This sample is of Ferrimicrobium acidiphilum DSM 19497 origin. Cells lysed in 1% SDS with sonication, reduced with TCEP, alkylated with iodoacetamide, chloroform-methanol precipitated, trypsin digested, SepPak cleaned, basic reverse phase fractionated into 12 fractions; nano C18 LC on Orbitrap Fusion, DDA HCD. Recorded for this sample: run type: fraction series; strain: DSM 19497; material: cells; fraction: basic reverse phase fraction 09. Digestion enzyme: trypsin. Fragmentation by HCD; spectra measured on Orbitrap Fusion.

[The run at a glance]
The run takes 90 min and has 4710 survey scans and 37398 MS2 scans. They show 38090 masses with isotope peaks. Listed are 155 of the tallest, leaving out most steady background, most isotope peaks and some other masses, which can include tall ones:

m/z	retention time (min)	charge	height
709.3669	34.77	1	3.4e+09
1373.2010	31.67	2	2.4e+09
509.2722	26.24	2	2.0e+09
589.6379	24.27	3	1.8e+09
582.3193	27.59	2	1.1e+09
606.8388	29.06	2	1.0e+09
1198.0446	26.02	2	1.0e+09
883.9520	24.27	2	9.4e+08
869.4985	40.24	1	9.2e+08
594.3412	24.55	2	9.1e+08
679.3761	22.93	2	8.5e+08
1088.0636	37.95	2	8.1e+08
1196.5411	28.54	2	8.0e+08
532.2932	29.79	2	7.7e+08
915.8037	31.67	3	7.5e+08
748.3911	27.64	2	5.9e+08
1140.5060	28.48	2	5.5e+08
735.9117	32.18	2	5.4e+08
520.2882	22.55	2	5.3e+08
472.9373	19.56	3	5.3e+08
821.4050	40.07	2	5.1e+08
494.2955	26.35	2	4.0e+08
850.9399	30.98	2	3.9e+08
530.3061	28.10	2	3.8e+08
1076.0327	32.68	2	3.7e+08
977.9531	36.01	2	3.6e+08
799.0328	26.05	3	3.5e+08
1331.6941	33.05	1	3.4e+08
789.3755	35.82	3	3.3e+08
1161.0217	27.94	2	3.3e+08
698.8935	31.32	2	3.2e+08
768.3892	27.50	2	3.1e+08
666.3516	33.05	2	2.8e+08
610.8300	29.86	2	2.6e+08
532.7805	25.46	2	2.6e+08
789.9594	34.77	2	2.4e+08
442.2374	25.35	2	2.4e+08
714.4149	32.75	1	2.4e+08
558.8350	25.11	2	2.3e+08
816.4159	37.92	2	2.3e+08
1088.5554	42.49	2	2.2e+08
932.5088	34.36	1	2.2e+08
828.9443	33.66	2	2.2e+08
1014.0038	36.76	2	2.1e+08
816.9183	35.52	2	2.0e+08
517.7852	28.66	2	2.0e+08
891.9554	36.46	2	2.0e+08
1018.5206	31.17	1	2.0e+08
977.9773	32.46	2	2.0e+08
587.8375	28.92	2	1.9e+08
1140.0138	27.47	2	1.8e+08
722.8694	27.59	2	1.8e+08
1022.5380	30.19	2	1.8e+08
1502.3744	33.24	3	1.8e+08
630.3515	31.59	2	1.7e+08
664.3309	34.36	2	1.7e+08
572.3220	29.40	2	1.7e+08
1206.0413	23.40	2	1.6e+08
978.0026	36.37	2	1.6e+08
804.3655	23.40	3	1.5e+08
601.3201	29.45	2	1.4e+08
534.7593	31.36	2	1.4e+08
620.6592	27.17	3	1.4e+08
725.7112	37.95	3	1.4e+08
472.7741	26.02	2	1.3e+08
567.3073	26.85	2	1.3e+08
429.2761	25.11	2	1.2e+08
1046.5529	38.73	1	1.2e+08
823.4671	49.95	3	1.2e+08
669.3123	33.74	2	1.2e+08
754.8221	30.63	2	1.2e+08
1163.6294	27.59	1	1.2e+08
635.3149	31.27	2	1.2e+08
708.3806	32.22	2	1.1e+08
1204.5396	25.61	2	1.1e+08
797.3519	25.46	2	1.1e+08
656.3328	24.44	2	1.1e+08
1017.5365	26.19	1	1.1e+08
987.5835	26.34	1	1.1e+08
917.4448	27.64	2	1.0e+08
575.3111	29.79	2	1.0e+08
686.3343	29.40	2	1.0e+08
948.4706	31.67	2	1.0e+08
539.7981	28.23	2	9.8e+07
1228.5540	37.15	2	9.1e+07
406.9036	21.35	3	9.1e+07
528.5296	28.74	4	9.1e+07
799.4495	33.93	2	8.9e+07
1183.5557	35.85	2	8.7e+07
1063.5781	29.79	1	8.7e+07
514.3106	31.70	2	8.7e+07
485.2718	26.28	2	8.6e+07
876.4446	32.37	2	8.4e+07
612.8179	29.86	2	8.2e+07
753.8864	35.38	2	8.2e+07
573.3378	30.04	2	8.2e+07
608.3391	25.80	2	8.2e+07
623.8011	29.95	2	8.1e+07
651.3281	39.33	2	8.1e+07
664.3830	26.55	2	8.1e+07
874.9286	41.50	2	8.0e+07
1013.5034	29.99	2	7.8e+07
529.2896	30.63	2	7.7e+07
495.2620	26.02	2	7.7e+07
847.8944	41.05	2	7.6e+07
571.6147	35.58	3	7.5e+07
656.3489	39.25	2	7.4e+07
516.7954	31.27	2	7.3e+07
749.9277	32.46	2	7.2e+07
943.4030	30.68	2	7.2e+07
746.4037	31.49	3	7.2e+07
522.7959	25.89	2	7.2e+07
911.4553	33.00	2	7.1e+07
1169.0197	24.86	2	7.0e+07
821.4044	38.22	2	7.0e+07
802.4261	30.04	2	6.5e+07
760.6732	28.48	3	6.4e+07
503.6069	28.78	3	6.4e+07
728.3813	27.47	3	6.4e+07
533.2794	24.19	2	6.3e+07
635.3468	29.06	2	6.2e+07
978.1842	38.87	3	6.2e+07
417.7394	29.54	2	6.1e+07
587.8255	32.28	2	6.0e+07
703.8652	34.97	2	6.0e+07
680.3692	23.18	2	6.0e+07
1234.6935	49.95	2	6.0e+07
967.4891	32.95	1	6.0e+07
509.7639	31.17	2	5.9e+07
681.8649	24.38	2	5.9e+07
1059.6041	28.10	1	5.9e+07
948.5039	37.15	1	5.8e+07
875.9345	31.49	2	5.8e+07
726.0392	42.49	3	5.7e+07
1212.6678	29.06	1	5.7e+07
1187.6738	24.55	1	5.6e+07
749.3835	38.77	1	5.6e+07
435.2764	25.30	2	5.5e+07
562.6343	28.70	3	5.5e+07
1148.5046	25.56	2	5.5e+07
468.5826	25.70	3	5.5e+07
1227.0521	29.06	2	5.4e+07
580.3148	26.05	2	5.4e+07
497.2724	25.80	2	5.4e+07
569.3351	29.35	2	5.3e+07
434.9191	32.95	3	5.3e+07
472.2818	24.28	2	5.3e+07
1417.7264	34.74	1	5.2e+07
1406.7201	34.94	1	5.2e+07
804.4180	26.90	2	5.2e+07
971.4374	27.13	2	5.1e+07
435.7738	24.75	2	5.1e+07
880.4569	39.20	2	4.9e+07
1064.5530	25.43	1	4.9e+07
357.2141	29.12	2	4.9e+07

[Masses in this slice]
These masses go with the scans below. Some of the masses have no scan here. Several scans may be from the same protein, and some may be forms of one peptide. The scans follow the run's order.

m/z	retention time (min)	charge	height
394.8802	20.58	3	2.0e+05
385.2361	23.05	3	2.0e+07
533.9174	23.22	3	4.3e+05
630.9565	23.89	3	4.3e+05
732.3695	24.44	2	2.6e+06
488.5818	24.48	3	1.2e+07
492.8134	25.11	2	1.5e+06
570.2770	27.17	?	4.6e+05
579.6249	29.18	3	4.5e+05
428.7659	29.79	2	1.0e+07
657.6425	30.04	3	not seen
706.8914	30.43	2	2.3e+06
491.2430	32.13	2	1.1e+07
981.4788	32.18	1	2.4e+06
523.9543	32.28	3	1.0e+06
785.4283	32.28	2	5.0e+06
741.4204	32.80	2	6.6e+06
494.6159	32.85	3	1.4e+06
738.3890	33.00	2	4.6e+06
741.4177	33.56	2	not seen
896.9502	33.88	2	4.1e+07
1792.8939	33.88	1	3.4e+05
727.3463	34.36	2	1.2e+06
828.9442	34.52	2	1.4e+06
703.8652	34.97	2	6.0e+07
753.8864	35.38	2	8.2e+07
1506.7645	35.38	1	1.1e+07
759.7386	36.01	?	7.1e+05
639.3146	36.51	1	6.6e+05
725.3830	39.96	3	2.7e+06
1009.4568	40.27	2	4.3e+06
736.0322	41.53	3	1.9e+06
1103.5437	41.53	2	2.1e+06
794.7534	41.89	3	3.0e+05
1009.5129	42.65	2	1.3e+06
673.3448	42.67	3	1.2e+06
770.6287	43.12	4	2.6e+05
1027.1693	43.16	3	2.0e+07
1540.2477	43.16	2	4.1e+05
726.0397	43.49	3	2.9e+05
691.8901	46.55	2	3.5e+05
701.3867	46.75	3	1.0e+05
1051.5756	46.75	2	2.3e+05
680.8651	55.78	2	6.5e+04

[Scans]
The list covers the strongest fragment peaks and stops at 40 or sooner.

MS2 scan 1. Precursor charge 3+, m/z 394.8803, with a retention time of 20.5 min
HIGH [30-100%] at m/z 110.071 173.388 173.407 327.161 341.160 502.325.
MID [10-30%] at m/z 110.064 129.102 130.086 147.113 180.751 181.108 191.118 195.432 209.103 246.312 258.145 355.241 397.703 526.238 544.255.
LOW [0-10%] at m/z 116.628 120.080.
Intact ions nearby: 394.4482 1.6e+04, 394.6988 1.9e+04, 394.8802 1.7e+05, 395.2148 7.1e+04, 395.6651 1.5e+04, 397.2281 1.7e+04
Explained peaks:
110.071 immonium H
120.080 immonium F
129.102 y1-H2O
130.086 y1-NH3
147.113 y1
181.108 a2
209.103 b2
258.145 y2-H2O
341.160 b6++
397.703 b7++
502.325 y4
526.238 b5-H2O
544.255 b5
Match: HAFTSHLLEK, 0.99
Source protein: Large ribosomal subunit protein bL35 (rpmI, A0A0D8FVQ3)

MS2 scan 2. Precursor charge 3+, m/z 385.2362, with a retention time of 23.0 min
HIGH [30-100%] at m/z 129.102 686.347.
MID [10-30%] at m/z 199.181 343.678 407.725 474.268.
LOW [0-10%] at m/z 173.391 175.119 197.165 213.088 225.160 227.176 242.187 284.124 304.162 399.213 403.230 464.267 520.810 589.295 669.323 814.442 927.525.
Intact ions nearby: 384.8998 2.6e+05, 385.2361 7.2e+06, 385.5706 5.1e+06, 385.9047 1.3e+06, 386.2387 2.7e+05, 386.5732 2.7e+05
Explained peaks:
129.102 y1-H2O
520.810 y9++
Match: LVTDLTKVHK, 0.60
Source protein: Albumin (ALB, P02769, Bos taurus), a common contaminant, if the peptide is right

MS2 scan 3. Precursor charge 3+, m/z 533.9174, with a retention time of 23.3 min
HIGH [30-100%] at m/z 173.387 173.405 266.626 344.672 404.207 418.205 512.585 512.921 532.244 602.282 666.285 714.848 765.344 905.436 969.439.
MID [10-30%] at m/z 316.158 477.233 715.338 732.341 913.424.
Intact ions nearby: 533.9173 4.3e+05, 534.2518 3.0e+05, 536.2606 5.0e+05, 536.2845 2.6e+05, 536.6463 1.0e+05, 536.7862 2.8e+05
Explained peaks:
266.626 b4++
316.158 b5++
344.672 b6++
418.205 b7++
512.585 parent-CH4SO+++
512.921 parent-CH4SO+++ iso1
532.244 b4
602.282 y6-CH4SO
666.285 y6
765.344 y7
905.436 y9-CH4SO
969.439 y9
Match: HWAHVGFVEM(+15.99)GGEK, 0.90
Source protein: Cysteine--tRNA ligase (cysS2, A0A0D8FT03)

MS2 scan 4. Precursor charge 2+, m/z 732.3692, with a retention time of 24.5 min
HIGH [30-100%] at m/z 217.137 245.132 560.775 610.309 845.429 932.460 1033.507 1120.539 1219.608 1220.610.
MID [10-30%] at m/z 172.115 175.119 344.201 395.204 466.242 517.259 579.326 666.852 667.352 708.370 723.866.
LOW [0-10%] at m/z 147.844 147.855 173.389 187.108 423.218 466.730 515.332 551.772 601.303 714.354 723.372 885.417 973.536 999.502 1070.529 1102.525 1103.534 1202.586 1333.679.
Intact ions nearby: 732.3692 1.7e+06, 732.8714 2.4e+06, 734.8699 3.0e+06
Explained peaks:
175.119 y1
187.108 int. VS
217.137 a2
245.132 b2
344.201 b3
395.204 y3
423.218 y7++
466.242 y4
466.730 y8++
517.259 y9++
551.772 y10-H2O++
560.775 y10++
579.326 y5
601.303 b6-H2O
610.309 y11++
666.852 y12++
667.352 y12++ iso1
708.370 y6
723.372 parent-H2O++
845.429 y7
885.417 b8
932.460 y8
1033.507 y9
1102.525 y10-H2O
1103.534 y10-H2O iso1
1120.539 y10
1202.586 y11-NH3
1219.608 y11
1220.610 y11 iso1
Match: MIVSTSHELAGYR, 0.99
Source protein: UPF0145 protein FEAC_18460 (FEAC_18460, A0A0D8FVT5)

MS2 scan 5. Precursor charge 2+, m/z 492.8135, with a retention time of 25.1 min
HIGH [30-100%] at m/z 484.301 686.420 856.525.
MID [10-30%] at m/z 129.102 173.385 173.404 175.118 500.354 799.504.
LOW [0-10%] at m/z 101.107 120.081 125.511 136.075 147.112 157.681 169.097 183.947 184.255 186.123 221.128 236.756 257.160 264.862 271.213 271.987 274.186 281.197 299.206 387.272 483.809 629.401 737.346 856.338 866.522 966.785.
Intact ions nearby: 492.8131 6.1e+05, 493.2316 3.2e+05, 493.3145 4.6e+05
Explained peaks:
101.107 a1
169.097 b2-NH3
175.118 y1
186.123 b2
257.160 y2-NH3
271.213 a3
274.186 y2
281.197 b3-H2O
299.206 b3
387.272 y3
483.809 parent-H2O++
484.301 parent-NH3++
500.354 y4
629.401 y5
686.420 y6
799.504 y7
856.525 y8
Match: KGIGELIVR, 0.99
Source protein: Branched-chain-amino-acid aminotransferase (ilvE1, A0A0D8FYM5)

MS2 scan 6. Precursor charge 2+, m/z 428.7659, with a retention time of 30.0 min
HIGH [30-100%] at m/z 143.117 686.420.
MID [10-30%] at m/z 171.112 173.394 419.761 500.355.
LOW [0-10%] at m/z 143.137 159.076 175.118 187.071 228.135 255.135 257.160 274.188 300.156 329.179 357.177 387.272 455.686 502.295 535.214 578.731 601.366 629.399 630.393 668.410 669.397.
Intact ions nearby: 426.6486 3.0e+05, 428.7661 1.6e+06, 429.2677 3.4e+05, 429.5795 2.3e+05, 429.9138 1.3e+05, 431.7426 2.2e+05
Relative to scan 5, the neutral mass is about 128.10 Da lighter. Recurring here: scan 5's y1, y2, y3, y4, y5 and y6. Moved by the same mass: that scan's b3 to 171.112 (b2 here).
Explained peaks:
143.117 a2
159.076 int. GE-CO
171.112 b2
175.118 y1
187.071 int. GE
228.135 b3
257.160 y2-NH3
274.188 y2
300.156 int. IGE
357.177 b4
387.272 y3
419.761 parent-H2O++
500.355 y4
629.399 y5
668.410 y6-H2O
669.397 y6-NH3
686.420 y6
Match: GIGELIVR, 0.99
Source protein: Branched-chain-amino-acid aminotransferase (ilvE1, A0A0D8FYM5)

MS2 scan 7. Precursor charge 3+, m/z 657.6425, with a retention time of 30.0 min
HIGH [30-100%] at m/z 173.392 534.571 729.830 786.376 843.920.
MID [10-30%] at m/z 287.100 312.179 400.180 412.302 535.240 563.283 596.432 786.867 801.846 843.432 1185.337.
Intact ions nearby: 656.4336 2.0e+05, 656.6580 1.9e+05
Explained peaks:
287.100 b3
312.179 y2
400.180 b4
729.830 y13++
786.376 y14++
Match: NDGLIYFDLHGGANGDHR, 0.60
Source protein: Endo-beta-1,6-galactanase-like domain-containing protein (FEAC_11980, A0A0D8FXS2), if the peptide is right

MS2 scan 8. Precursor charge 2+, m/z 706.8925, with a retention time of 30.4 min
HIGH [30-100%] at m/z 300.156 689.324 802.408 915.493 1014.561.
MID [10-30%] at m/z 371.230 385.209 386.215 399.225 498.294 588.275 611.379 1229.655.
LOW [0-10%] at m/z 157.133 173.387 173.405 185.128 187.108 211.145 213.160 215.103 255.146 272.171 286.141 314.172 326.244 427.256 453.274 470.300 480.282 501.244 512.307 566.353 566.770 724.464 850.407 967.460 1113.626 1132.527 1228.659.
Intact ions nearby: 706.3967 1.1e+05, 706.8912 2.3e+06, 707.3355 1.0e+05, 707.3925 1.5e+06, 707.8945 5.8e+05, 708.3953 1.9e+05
Explained peaks:
157.133 a2
185.128 b2
187.108 int. DV-CO
213.160 int. VI
215.103 int. DV
255.146 y2-NH3
272.171 y2
286.141 int. ADV
300.156 b3
314.172 int. DVV
326.244 int. VII
371.230 a4
385.209 int. ADVV
386.215 y3
399.225 b4
427.256 int. DVVI
470.300 a5
480.282 b5-H2O
498.294 b5
501.244 y4
588.275 y5
611.379 b6
689.324 y6
724.464 b7
802.408 y7
915.493 y8
1014.561 y9
1113.626 y10
1228.659 y11
Match: LADVVIITSDNPR, 0.99
Source protein: UDP-N-acetylmuramoyl-L-alanyl-D-glutamate--2,6-diaminopimelate ligase (murE2, A0A0D8FTN9)

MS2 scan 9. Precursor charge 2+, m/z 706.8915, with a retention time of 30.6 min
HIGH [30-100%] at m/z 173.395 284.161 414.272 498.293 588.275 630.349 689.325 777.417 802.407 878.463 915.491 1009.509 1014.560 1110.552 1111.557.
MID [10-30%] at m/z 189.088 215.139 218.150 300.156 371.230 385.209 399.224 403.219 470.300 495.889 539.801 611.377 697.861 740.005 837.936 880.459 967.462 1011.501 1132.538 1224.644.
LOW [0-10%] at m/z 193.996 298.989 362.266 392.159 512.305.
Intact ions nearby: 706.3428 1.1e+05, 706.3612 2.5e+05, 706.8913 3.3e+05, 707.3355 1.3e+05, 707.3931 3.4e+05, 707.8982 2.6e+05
The same precursor as scan 8 and at about the same time. The peaks in common include that scan's b4, b5, b6, y5, y6, y7, y8 and y9.
Explained peaks:
300.156 b3
371.230 a4
385.209 int. ADVV
399.224 b4
470.300 a5
498.293 b5
588.275 y5
611.377 b6
689.325 y6
802.407 y7
915.491 y8
1014.560 y9
Match: LADVVIITSDNPR, 0.99
Source protein: UDP-N-acetylmuramoyl-L-alanyl-D-glutamate--2,6-diaminopimelate ligase (murE2, A0A0D8FTN9)

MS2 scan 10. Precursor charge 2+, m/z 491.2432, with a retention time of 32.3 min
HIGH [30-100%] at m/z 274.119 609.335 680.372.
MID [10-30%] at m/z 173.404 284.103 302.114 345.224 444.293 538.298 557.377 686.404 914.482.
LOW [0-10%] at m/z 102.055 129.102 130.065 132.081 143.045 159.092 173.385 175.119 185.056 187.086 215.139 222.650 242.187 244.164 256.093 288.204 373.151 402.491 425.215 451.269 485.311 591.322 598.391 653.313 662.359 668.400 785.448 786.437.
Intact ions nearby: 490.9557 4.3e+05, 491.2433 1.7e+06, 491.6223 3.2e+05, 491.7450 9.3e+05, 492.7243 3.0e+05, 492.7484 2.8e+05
Explained peaks:
159.092 immonium W
175.119 y1
274.119 a2
284.103 b2-H2O
288.204 y2
302.114 b2
373.151 b3
425.215 y7-NH3++
451.269 y3
538.298 y4
591.322 y5-H2O
609.335 y5
662.359 y6-H2O
680.372 y6
Match: DWAASYLR, 0.99
Source protein: 2-oxoisovalerate dehydrogenase subunit alpha (bkdA, A0A0D8FVA3)

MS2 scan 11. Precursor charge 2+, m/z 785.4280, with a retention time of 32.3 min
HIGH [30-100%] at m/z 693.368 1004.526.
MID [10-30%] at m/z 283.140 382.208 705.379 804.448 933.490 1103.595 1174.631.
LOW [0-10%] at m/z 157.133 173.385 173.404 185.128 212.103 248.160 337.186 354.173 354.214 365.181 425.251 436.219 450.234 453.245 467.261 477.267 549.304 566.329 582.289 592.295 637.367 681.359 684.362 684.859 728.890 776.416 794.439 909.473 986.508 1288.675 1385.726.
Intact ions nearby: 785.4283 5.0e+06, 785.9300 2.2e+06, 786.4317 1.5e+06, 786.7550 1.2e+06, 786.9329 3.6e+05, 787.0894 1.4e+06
Explained peaks:
157.133 a2
185.128 b2
212.103 int. PN
248.160 y2
283.140 int. APN
382.208 int. PNAV
450.234 b5-NH3
453.245 int. PNAVA
467.261 b5
477.267 y4
549.304 b6-NH3
566.329 b6
582.289 int. PNAVAE
592.295 y5
637.367 b7
684.362 y13-H2O++
684.859 y13-NH3++
693.368 y13++
705.379 y6
728.890 y14++
776.416 parent-H2O++
804.448 y7
933.490 y8
986.508 y9-H2O
1004.526 y9
1103.595 y10
1174.631 y11
1288.675 y12
1385.726 y13
Match: LAPNAVAEVIDTQTK, 0.99
Source protein: Uncharacterized protein (FEAC_09450, A0A0D8FVC6)

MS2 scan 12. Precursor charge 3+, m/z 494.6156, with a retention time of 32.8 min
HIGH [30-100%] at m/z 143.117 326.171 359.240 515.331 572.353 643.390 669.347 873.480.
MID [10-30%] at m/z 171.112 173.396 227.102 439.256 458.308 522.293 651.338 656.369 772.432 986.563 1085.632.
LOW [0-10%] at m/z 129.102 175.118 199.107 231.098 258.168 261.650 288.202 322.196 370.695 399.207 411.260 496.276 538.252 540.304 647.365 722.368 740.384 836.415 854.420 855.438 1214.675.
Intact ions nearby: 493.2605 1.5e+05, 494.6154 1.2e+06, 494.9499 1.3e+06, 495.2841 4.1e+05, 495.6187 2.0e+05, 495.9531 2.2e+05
Explained peaks:
143.117 a2
171.112 b2
175.118 y1
199.107 int. PE-CO
227.102 int. PE
231.098 int. TE
258.168 y5++
288.202 y2
322.196 y7++
326.171 int. VPE
359.240 y3
439.256 int. PEVI
458.308 y4
496.276 b5
515.331 y5
540.304 int. PEVIT
572.353 y6
643.390 y7
647.365 y13-H2O++
656.369 y13++
669.347 int. PEVITE
772.432 y8
873.480 y9
986.563 y10
1085.632 y11
1214.675 y12
Match: AVPEVITEAGGVAIR, 0.99
Source protein: Phosphomannomutase/phosphoglucomutase (algC, A0A0D8FVV0)

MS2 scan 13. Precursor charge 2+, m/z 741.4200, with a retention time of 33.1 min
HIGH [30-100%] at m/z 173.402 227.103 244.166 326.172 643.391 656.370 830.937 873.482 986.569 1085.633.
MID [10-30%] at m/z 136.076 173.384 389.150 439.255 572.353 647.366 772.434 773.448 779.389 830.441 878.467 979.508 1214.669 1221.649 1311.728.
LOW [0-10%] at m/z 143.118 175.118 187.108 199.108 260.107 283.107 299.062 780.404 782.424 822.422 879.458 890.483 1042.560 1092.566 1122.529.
Same neutral mass as scan 12, in a different charge state and at about the same time. The peaks in common include scan 12's y6, y7, y8, y9, y10, y11, y12 and y13++.
Explained peaks:
143.118 a2
175.118 y1
199.108 int. PE-CO
227.103 int. PE
326.172 int. VPE
439.255 int. PEVI
572.353 y6
643.391 y7
647.366 y13-H2O++
656.370 y13++
772.434 y8
873.482 y9
986.569 y10
1085.633 y11
1214.669 y12
1311.728 y13
Match: AVPEVITEAGGVAIR, 0.99
Source protein: Phosphomannomutase/phosphoglucomutase (algC, A0A0D8FVV0)

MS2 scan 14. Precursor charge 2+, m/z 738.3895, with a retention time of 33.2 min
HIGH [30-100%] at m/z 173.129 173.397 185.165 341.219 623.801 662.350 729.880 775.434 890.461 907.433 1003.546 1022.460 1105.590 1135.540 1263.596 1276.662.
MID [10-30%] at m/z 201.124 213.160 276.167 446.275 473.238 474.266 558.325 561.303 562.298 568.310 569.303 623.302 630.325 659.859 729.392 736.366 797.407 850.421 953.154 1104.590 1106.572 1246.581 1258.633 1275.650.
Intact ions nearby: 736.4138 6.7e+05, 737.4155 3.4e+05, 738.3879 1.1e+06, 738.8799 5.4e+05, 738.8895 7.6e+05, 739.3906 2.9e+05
Explained peaks:
173.129 a2
201.124 b2
276.167 y2
446.275 y4
473.238 b5
561.303 y5
568.310 b6-H2O
662.350 y6
729.392 parent-H2O++
729.880 parent-NH3++
775.434 y7
797.407 b8-NH3
890.461 y8
1003.546 y9
1104.590 y10
1105.590 y10 iso1
1258.633 y12-NH3
1275.650 y12
Match: SLGNTLDLTDAVTR, 0.99
Source protein: Cysteine--tRNA ligase (cysS2, A0A0D8FT03)
Likely co-fragmented peptide: VIQIDGNFDEGLR, charge 2, m/z 738.38; its peaks: b2 213.160, b3 341.219, y4 474.266, y6 736.366, y8 907.433, y9 1022.460, y10 1135.540, y11 1263.596

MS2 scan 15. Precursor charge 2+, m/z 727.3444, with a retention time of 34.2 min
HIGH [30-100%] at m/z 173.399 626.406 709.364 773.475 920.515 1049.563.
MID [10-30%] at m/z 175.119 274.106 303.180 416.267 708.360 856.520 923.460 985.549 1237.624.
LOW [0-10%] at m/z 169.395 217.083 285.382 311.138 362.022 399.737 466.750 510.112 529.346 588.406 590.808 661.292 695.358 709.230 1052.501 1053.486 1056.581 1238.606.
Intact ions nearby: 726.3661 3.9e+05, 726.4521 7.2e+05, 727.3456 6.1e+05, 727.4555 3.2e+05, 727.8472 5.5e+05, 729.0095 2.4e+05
Explained peaks:
175.119 y1
217.083 b2
274.106 b3
303.180 y2
416.267 y3
529.346 y4
590.808 y9++
626.406 y5
773.475 y6
920.515 y7
1049.563 y8
1237.624 y10
Match: TDGMEM(+15.99)FPLIQR, 0.99
Source protein: 2-oxoisovalerate dehydrogenase subunit alpha (bkdA, A0A0D8FVA3)

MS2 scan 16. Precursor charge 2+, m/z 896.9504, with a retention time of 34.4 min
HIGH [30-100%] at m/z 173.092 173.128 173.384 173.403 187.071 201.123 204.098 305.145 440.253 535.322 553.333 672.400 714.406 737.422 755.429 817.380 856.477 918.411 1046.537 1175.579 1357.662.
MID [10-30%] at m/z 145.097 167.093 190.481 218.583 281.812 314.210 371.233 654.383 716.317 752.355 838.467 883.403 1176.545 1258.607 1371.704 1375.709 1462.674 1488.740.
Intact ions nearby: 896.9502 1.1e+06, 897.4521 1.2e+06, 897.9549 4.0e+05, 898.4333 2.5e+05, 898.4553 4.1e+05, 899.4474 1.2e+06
Explained peaks:
145.097 int. TA-CO
173.092 int. TA
173.128 a2
187.071 y2-NH3
201.123 b2
204.098 y2
305.145 y3
314.210 b3
371.233 b4
440.253 b5-H2O
553.333 b6-H2O
654.383 b7-H2O
672.400 b7
755.429 b8-H2O
856.477 b9-H2O
1046.537 b11
1357.662 b14-H2O
1462.674 y15-NH3
1488.740 b15
Match: TVLGSLTTTGDQSNLTAN, 0.90
Source protein: Uncharacterized protein (FEAC_09450, A0A0D8FVC6)

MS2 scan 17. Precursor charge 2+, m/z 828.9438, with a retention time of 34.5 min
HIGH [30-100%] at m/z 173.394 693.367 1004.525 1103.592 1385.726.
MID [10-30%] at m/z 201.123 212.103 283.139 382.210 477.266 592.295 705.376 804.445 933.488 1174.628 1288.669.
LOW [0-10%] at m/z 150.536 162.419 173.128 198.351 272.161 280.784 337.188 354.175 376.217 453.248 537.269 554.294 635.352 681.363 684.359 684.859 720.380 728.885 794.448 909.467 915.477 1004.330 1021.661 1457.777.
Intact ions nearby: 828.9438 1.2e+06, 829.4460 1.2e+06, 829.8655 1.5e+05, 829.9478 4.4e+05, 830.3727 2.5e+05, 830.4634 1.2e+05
Compared with scan 11, this peptide measures about 87.03 Da heavier. Recurring here: that scan's y8, y9, y10, y11, y12, y13, y13++ and y14++. Moved by the same mass: that scan's b2 to 272.161 (b3 here), b5 to 554.294 (b6 here).
Explained peaks:
173.128 a2
201.123 b2
212.103 int. PN
272.161 b3
283.139 int. APN
354.175 int. APNA
376.217 y3
382.210 int. PNAV
453.248 int. PNAVA
477.266 y4
537.269 b6-NH3
554.294 b6
592.295 y5
635.352 b7-H2O
684.359 y13-H2O++
684.859 y13-NH3++
693.367 y13++
705.376 y6
728.885 y14++
804.445 y7
915.477 y8-H2O
933.488 y8
1004.525 y9
1103.592 y10
1174.628 y11
1288.669 y12
1385.726 y13
Match: SLAPNAVAEVIDTQTK, 0.99
Source protein: Uncharacterized protein (FEAC_09450, A0A0D8FVC6)

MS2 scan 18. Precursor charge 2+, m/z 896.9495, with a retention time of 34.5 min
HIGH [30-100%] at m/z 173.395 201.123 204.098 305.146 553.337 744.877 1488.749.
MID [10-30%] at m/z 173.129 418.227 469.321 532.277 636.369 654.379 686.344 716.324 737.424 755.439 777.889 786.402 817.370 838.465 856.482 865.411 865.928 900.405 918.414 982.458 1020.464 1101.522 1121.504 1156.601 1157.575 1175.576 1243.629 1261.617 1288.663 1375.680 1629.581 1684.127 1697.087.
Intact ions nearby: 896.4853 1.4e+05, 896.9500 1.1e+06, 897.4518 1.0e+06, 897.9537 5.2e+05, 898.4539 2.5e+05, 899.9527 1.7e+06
The same precursor as scan 16 and at about the same time. Recurring here: that scan's b2, b15, y2 and y3.
Explained peaks:
173.129 a2
201.123 b2
204.098 y2
305.146 y3
418.227 y4
532.277 y5
553.337 b6-H2O
654.379 b7-H2O
755.439 b8-H2O
856.482 b9-H2O
1020.464 y10
1121.504 y11
1156.601 b12-H2O
1157.575 b12-NH3
1243.629 b13-H2O
1261.617 b13
1375.680 b14
1488.749 b15
Match: TVLGSLTTTGDQSNLTAN, 0.90
Source protein: Uncharacterized protein (FEAC_09450, A0A0D8FVC6)

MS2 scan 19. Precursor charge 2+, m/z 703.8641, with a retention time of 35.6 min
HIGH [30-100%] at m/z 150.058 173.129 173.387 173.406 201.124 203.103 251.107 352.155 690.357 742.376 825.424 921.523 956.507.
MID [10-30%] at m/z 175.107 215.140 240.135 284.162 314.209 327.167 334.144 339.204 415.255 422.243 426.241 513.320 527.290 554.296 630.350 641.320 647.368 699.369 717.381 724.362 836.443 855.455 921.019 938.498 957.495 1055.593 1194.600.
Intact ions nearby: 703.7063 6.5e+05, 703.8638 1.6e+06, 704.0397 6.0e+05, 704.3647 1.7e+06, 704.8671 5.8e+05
Explained peaks: nothing assigned
Match: unidentified

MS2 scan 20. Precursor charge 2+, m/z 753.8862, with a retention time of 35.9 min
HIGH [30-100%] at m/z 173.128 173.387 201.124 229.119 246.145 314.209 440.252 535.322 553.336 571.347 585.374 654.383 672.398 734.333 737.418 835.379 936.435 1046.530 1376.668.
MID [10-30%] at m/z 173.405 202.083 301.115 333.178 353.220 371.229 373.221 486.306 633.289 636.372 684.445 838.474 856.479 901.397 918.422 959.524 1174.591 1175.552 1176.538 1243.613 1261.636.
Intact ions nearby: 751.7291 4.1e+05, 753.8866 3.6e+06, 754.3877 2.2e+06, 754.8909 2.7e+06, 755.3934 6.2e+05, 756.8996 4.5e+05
Compared with scan 18, the neutral mass is about 286.13 Da lighter. Shared peaks include that scan's b2 and b13. Moved by the same mass: scan 18's y5 to 246.145 (y2 here), y10 to 734.333 (y7 here), y11 to 835.379 (y8 here).
Explained peaks:
173.128 a2
201.124 b2
202.083 int. SN
229.119 y2-NH3
246.145 y2
301.115 int. GDQ
314.209 b3
333.178 y3
353.220 b4-H2O
371.229 b4
440.252 b5-H2O
553.336 b6-H2O
571.347 b6
633.289 y6
654.383 b7-H2O
672.398 b7
734.333 y7
835.379 y8
856.479 b9-H2O
918.422 y9-H2O
936.435 y9
1046.530 b11
1174.591 b12
1175.552 y12-H2O
1176.538 y12-NH3
1243.613 b13-H2O
1261.636 b13
Match: TVLGSLTTTGDQSNL, 0.99
Source protein: Uncharacterized protein (FEAC_09450, A0A0D8FVC6)

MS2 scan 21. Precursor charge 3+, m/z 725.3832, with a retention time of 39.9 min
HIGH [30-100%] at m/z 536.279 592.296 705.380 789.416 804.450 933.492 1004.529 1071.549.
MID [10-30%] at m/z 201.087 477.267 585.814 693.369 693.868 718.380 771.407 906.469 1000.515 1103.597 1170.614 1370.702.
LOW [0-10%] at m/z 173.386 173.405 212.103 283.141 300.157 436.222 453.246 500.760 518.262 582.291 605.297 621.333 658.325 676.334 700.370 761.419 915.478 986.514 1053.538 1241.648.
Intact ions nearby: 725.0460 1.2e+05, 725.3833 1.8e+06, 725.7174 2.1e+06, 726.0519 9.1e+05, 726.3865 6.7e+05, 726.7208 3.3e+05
Compared with scan 17, this peptide measures about 517.25 Da heavier. The peaks in common include that scan's y4, y5, y6, y7, y8, y9, y10 and y13++. Moved by the same mass: scan 17's b2 to 718.380 (b7 here), b3 to 789.416 (b8 here), b6 to 1071.549 (b11 here).
Explained peaks:
201.087 int. AE
212.103 int. PN
283.141 int. APN
300.157 int. VAE
453.246 int. PNAVA
477.267 y4
518.262 b5
582.291 int. PNAVAE
592.296 y5
605.297 b6
693.369 y13++
693.868 y13++ iso1
700.370 b7-H2O
705.380 y6
718.380 b7
761.419 a8
771.407 b8-H2O
789.416 b8
804.450 y7
915.478 y8-H2O
933.492 y8
986.514 y9-H2O
1000.515 b10
1004.529 y9
1053.538 b11-H2O
1071.549 b11
1103.597 y10
1170.614 b12
1241.648 b13
1370.702 b14
Match: LSGPYSLAPNAVAEVIDTQTK, 0.99
Source protein: Uncharacterized protein (FEAC_09450, A0A0D8FVC6)

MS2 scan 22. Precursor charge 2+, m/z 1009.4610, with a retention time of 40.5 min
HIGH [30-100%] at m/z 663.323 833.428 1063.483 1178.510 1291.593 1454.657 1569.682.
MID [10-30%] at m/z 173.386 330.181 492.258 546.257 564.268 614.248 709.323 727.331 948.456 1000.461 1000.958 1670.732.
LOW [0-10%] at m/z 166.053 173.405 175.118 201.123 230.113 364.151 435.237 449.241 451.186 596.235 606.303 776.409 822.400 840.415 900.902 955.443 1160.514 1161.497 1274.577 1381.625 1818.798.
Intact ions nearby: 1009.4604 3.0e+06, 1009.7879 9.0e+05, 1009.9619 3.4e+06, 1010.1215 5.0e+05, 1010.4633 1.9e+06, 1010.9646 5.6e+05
Explained peaks:
175.118 y1
201.123 b2
330.181 b3-H2O
364.151 int. FTD
435.237 y3
449.241 b4
451.186 int. SFTD
492.258 y4
546.257 b5-H2O
564.268 b5
606.303 y5
663.323 y6
709.323 b6-H2O
727.331 b6
776.409 y7
822.400 b7-H2O
833.428 y8
840.415 b7
948.456 y9
955.443 b8
1000.461 parent-H2O++
1000.958 parent-NH3++
1063.483 y10
1178.510 y11
1274.577 y12-NH3
1291.593 y12
1454.657 y13
1569.682 y14
1670.732 y15
Match: ISFTDYLDDDGLGNGPYR, 0.99
Source protein: Acetophenone carboxylase delta subunit (apc4, A0A0D8FXP2)

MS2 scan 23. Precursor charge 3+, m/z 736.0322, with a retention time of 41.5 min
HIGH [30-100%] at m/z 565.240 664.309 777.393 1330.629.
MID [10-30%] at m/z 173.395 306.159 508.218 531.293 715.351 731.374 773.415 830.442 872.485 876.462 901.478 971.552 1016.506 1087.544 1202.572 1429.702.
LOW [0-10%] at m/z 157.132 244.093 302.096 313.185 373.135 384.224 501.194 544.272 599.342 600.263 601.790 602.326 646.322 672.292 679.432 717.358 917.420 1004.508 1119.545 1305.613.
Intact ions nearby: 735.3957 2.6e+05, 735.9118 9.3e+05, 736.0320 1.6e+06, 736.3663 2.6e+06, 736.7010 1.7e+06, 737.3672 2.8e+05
Explained peaks:
157.132 a2
244.093 int. DQ
302.096 int. DAD
306.159 y2
313.185 b4
373.135 int. ADAD
384.224 b5
508.218 y4
531.293 b6
565.240 y5
602.326 b7
664.309 y6
731.374 b8
777.393 y7
830.442 b9
876.462 y8
901.478 b10
1016.506 b11
1087.544 b12
1119.545 y10
1202.572 b13
1305.613 y12
1330.629 b14
1429.702 b15
Match: AIGAAFAEVADADQVIVGSDMR, 0.99
Source protein: Phosphomannomutase/phosphoglucomutase (algC, A0A0D8FVV0)
Likely co-fragmented peptide: LASDLVVDAIIEGR, charge 2, m/z 735.91; its peaks: b6 599.342, y7 773.415, y8 872.485, y9 971.552

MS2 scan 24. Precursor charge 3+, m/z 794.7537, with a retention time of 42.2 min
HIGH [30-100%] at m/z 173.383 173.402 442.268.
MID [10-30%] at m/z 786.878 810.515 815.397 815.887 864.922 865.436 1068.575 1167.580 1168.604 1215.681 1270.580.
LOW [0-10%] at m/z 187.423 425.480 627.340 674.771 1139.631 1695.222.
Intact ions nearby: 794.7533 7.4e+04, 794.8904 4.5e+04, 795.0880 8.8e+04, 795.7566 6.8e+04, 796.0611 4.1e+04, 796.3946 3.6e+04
Explained peaks:
442.268 y4
810.515 y8
1068.575 y10
1167.580 b12
1215.681 y11
Match: VPGSLPTDAESIFEEGVVIPPTK, 0.60
Source protein: Acetophenone carboxylase delta subunit (apc4, A0A0D8FXP2), if the peptide is right

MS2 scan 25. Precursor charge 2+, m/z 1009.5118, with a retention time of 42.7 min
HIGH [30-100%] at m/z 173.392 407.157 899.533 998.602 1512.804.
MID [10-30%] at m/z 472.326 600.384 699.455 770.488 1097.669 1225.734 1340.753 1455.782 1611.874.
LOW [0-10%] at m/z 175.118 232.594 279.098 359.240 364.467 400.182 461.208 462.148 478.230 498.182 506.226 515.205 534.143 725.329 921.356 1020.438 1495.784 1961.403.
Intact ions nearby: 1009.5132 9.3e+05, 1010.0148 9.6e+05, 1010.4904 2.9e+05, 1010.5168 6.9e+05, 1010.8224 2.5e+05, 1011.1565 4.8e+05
Explained peaks:
175.118 y1
279.098 b2
359.240 y3
400.182 int. DQVG
407.157 b3
472.326 y4
478.230 a4
506.226 b4
600.384 y5
699.455 y6
770.488 y7
899.533 y8
921.356 b8
998.602 y9
1020.438 b9
1097.669 y10
1225.734 y11
1340.753 y12
1455.782 y13
1495.784 y14-NH3
1512.804 y14
1611.874 y15
Match: YDQVGDDQVVEAVQLLAR, 0.99
Source protein: Tryptophan synthase beta chain (trpB, A0A0D8FSK7)

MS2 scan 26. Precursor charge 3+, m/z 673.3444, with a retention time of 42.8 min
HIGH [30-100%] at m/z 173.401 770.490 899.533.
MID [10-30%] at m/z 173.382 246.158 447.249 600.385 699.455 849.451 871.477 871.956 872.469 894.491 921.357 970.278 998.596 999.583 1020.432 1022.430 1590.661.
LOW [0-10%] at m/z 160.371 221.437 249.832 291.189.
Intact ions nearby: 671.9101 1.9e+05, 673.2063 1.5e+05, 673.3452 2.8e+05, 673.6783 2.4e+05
Same neutral mass as scan 25, in a different charge state and at about the same time. Shared peaks include scan 25's b8, b9, y5, y6, y7, y8 and y9.
Explained peaks:
246.158 y2
600.385 y5
699.455 y6
770.490 y7
899.533 y8
921.357 b8
998.596 y9
1020.432 b9
Match: YDQVGDDQVVEAVQLLAR, 0.90
Source protein: Tryptophan synthase beta chain (trpB, A0A0D8FSK7)

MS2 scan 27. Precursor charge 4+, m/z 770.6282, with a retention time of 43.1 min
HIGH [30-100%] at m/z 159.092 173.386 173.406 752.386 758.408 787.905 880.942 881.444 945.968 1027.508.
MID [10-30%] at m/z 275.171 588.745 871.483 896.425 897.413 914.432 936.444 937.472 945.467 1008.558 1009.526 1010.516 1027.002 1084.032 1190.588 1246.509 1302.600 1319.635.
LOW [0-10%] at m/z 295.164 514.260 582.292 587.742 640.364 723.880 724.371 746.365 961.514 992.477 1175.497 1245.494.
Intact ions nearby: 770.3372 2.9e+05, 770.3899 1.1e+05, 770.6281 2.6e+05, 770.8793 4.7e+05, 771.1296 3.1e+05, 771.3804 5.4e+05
Explained peaks:
159.092 immonium W
275.171 y3
514.260 b6
723.880 y14++
746.365 y21+++
752.386 y15++
758.408 y8
787.905 y16++
871.483 y9
880.942 y17++
896.425 b11-H2O
897.413 b11-NH3
914.432 b11
936.444 y18-H2O++
945.467 y18++
945.968 y18++ iso1
1008.558 y10
1009.526 b12-H2O
1027.002 y19++
1027.508 b12
1190.588 b13
1302.600 b14-NH3
1319.635 b14
Match: ANGSIANASGALYEWAGGYAFHLPTVADAGK, 0.90
Source protein: Uncharacterized protein (FEAC_09450, A0A0D8FVC6)

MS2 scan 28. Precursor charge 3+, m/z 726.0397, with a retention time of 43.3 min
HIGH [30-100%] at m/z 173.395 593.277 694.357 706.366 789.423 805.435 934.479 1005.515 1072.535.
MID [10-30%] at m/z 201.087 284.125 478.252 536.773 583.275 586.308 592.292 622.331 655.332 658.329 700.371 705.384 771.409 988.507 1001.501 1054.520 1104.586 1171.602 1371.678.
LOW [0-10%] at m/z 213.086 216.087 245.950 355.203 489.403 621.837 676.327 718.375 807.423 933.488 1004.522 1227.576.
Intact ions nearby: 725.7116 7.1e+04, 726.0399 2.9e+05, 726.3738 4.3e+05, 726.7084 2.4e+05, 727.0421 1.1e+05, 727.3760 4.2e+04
Against scan 21, the neutral mass is about 1.97 Da heavier. Recurring here: that scan's b7 and b8. Shifted by that mass, divided by the ion's charge: that scan's y13++ to 694.357.
Explained peaks:
201.087 int. AE
284.125 int. APN(+0.98)
355.203 b4
478.252 y4
583.275 int. PN(+0.98)AVAE
593.277 y5
694.357 y13++
700.371 b7-H2O
706.366 y6
718.375 b7
771.409 b8-H2O
789.423 b8
805.435 y7
934.479 y8
988.507 y19++
1001.501 b10
1005.515 y9
1054.520 b11-H2O
1072.535 b11
1104.586 y10
1171.602 b12
1371.678 b14
Match: LSGPYSLAPN(+0.98)AVAEVIDTQ(+0.98)TK, 0.95
Source protein: Uncharacterized protein (FEAC_09450, A0A0D8FVC6)

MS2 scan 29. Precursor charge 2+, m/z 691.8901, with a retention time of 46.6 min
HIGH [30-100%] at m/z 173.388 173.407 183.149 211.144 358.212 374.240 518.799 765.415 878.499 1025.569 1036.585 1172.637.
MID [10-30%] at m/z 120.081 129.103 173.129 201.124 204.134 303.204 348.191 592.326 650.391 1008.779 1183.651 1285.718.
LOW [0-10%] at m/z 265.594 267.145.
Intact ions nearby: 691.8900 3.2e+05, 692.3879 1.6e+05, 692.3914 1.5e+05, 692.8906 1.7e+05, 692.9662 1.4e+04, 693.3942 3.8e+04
Explained peaks:
120.081 immonium F
129.103 y1-H2O
183.149 a2
204.134 y2
211.144 b2
303.204 y3
348.191 int. YIA
358.212 b3
374.240 y4
650.391 y6
765.415 y7
878.499 y8
1025.569 y9
1172.637 y10
1285.718 y11
Match: PLFFLDYIAVGK, 0.99
Source protein: Phosphoribosylformylglycinamidine cyclo-ligase (purM, A0A0D8FWI1)

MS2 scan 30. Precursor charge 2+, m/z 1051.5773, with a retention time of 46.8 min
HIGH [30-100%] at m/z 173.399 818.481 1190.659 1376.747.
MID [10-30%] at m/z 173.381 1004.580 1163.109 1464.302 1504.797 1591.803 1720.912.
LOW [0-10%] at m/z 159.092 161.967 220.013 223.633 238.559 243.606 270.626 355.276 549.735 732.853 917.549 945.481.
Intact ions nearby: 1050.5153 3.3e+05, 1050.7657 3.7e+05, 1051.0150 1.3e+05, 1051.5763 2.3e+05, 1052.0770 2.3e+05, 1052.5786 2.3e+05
Explained peaks:
159.092 immonium W
818.481 y8
917.549 y9
1004.580 y10
1190.659 y11
1376.747 y12
1504.797 y14
Match: LVGIGASGAWWSVPAYALGVK, 0.90
Source protein: Endo-beta-1,6-galactanase-like domain-containing protein (FEAC_11980, A0A0D8FXS2)

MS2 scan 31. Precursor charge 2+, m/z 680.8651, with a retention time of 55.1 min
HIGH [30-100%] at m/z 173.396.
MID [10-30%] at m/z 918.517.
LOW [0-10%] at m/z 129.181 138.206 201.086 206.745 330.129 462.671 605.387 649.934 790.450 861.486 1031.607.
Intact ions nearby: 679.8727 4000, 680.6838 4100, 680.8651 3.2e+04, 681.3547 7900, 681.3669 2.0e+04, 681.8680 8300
Explained peaks:
201.086 b2
330.129 b3
605.387 y5
790.450 y7
861.486 y8
918.517 y9
1031.607 y10
Match: AEELGANAVIAFR, 0.99
Source protein: UPF0145 protein FEAC_18460 (FEAC_18460, A0A0D8FVT5)

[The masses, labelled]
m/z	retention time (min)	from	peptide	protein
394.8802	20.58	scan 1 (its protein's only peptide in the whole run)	HAFTSHLLEK	rpmI (rests on one peptide)
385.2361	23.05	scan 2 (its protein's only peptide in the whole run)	LVTDLTKVHK (uncertain)	ALB of Bos taurus, a contaminant, if the peptide is right (rests on one peptide)
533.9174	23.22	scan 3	HWAHVGFVEM(+15.99)GGEK	cysS2
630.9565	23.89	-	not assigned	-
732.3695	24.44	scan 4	MIVSTSHELAGYR	UPF0145 protein FEAC_18460 (A0A0D8FVT5)
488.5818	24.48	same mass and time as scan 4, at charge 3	MIVSTSHELAGYR	UPF0145 protein FEAC_18460 (A0A0D8FVT5)
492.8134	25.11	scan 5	KGIGELIVR	ilvE1
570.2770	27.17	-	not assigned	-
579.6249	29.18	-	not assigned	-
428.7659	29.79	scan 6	GIGELIVR	ilvE1
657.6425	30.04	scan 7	NDGLIYFDLHGGANGDHR (uncertain)	Endo-beta-1,6-galactanase-like domain-containing protein (A0A0D8FXS2), if the peptide is right
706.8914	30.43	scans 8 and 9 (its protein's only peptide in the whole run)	LADVVIITSDNPR	murE2 (rests on one peptide)
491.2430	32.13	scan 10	DWAASYLR	bkdA
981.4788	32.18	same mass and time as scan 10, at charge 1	DWAASYLR	bkdA
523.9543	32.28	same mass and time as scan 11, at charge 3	LAPNAVAEVIDTQTK	Uncharacterized protein (A0A0D8FVC6)
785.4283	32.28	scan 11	LAPNAVAEVIDTQTK	Uncharacterized protein (A0A0D8FVC6)
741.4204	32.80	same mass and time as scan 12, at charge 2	AVPEVITEAGGVAIR	algC
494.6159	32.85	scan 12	AVPEVITEAGGVAIR	algC
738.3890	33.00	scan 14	SLGNTLDLTDAVTR	cysS2
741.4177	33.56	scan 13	AVPEVITEAGGVAIR	algC
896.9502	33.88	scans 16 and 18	TVLGSLTTTGDQSNLTAN	Uncharacterized protein (A0A0D8FVC6)
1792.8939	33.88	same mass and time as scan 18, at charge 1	TVLGSLTTTGDQSNLTAN	Uncharacterized protein (A0A0D8FVC6)
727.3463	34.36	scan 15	TDGMEM(+15.99)FPLIQR	bkdA
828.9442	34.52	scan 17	SLAPNAVAEVIDTQTK	Uncharacterized protein (A0A0D8FVC6)
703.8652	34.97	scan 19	not assigned	-
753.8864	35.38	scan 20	TVLGSLTTTGDQSNL	Uncharacterized protein (A0A0D8FVC6)
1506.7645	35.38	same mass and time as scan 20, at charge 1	TVLGSLTTTGDQSNL	Uncharacterized protein (A0A0D8FVC6)
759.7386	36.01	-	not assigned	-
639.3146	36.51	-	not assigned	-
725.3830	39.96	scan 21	LSGPYSLAPNAVAEVIDTQTK	Uncharacterized protein (A0A0D8FVC6)
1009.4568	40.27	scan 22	ISFTDYLDDDGLGNGPYR	apc4
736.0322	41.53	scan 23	AIGAAFAEVADADQVIVGSDMR	algC
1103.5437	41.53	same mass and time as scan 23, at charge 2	AIGAAFAEVADADQVIVGSDMR	algC
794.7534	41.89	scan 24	VPGSLPTDAESIFEEGVVIPPTK (uncertain)	apc4, if the peptide is right
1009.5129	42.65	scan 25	YDQVGDDQVVEAVQLLAR	trpB
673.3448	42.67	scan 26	YDQVGDDQVVEAVQLLAR	trpB
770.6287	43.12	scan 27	ANGSIANASGALYEWAGGYAFHLPTVADAGK	Uncharacterized protein (A0A0D8FVC6)
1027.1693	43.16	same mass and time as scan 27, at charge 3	ANGSIANASGALYEWAGGYAFHLPTVADAGK	Uncharacterized protein (A0A0D8FVC6)
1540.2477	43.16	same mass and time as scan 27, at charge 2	ANGSIANASGALYEWAGGYAFHLPTVADAGK	Uncharacterized protein (A0A0D8FVC6)
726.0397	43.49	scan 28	LSGPYSLAPN(+0.98)AVAEVIDTQ(+0.98)TK	Uncharacterized protein (A0A0D8FVC6)
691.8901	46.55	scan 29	PLFFLDYIAVGK	purM
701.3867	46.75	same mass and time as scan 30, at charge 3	LVGIGASGAWWSVPAYALGVK	Endo-beta-1,6-galactanase-like domain-containing protein (A0A0D8FXS2)
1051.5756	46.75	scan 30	LVGIGASGAWWSVPAYALGVK	Endo-beta-1,6-galactanase-like domain-containing protein (A0A0D8FXS2)
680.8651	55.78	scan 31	AEELGANAVIAFR	UPF0145 protein FEAC_18460 (A0A0D8FVT5)

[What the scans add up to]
- Scans 3 and 14: 2 peptides of Cysteine--tRNA ligase (cysS2, A0A0D8FT03). These scans cover residues 251-264 and 268-281 of its 449 residues.
- Scans 4 and 31: 2 peptides of UPF0145 protein FEAC_18460 (FEAC_18460, A0A0D8FVT5). These scans cover residues 1-13 and 69-81 of its 108 residues.
- Scans 5 and 6: 2 peptides of Branched-chain-amino-acid aminotransferase (ilvE1, A0A0D8FYM5). These scans cover residues 71-79 of its 277 residues.
- Scans 10 and 15: 2 peptides of 2-oxoisovalerate dehydrogenase subunit alpha (bkdA, A0A0D8FVA3). These scans cover residues 2-13 and 90-97 of its 356 residues.
- Scans 11, 16, 17, 18, 20, 21, 27 and 28: 6 peptides of Uncharacterized protein (FEAC_09450, A0A0D8FVC6). These scans cover residues 115-153 and 639-669 of its 888 residues.
- Scans 12, 13 and 23: 2 peptides of Phosphomannomutase/phosphoglucomutase (algC, A0A0D8FVV0). These scans cover residues 25-46 and 285-299 of its 453 residues.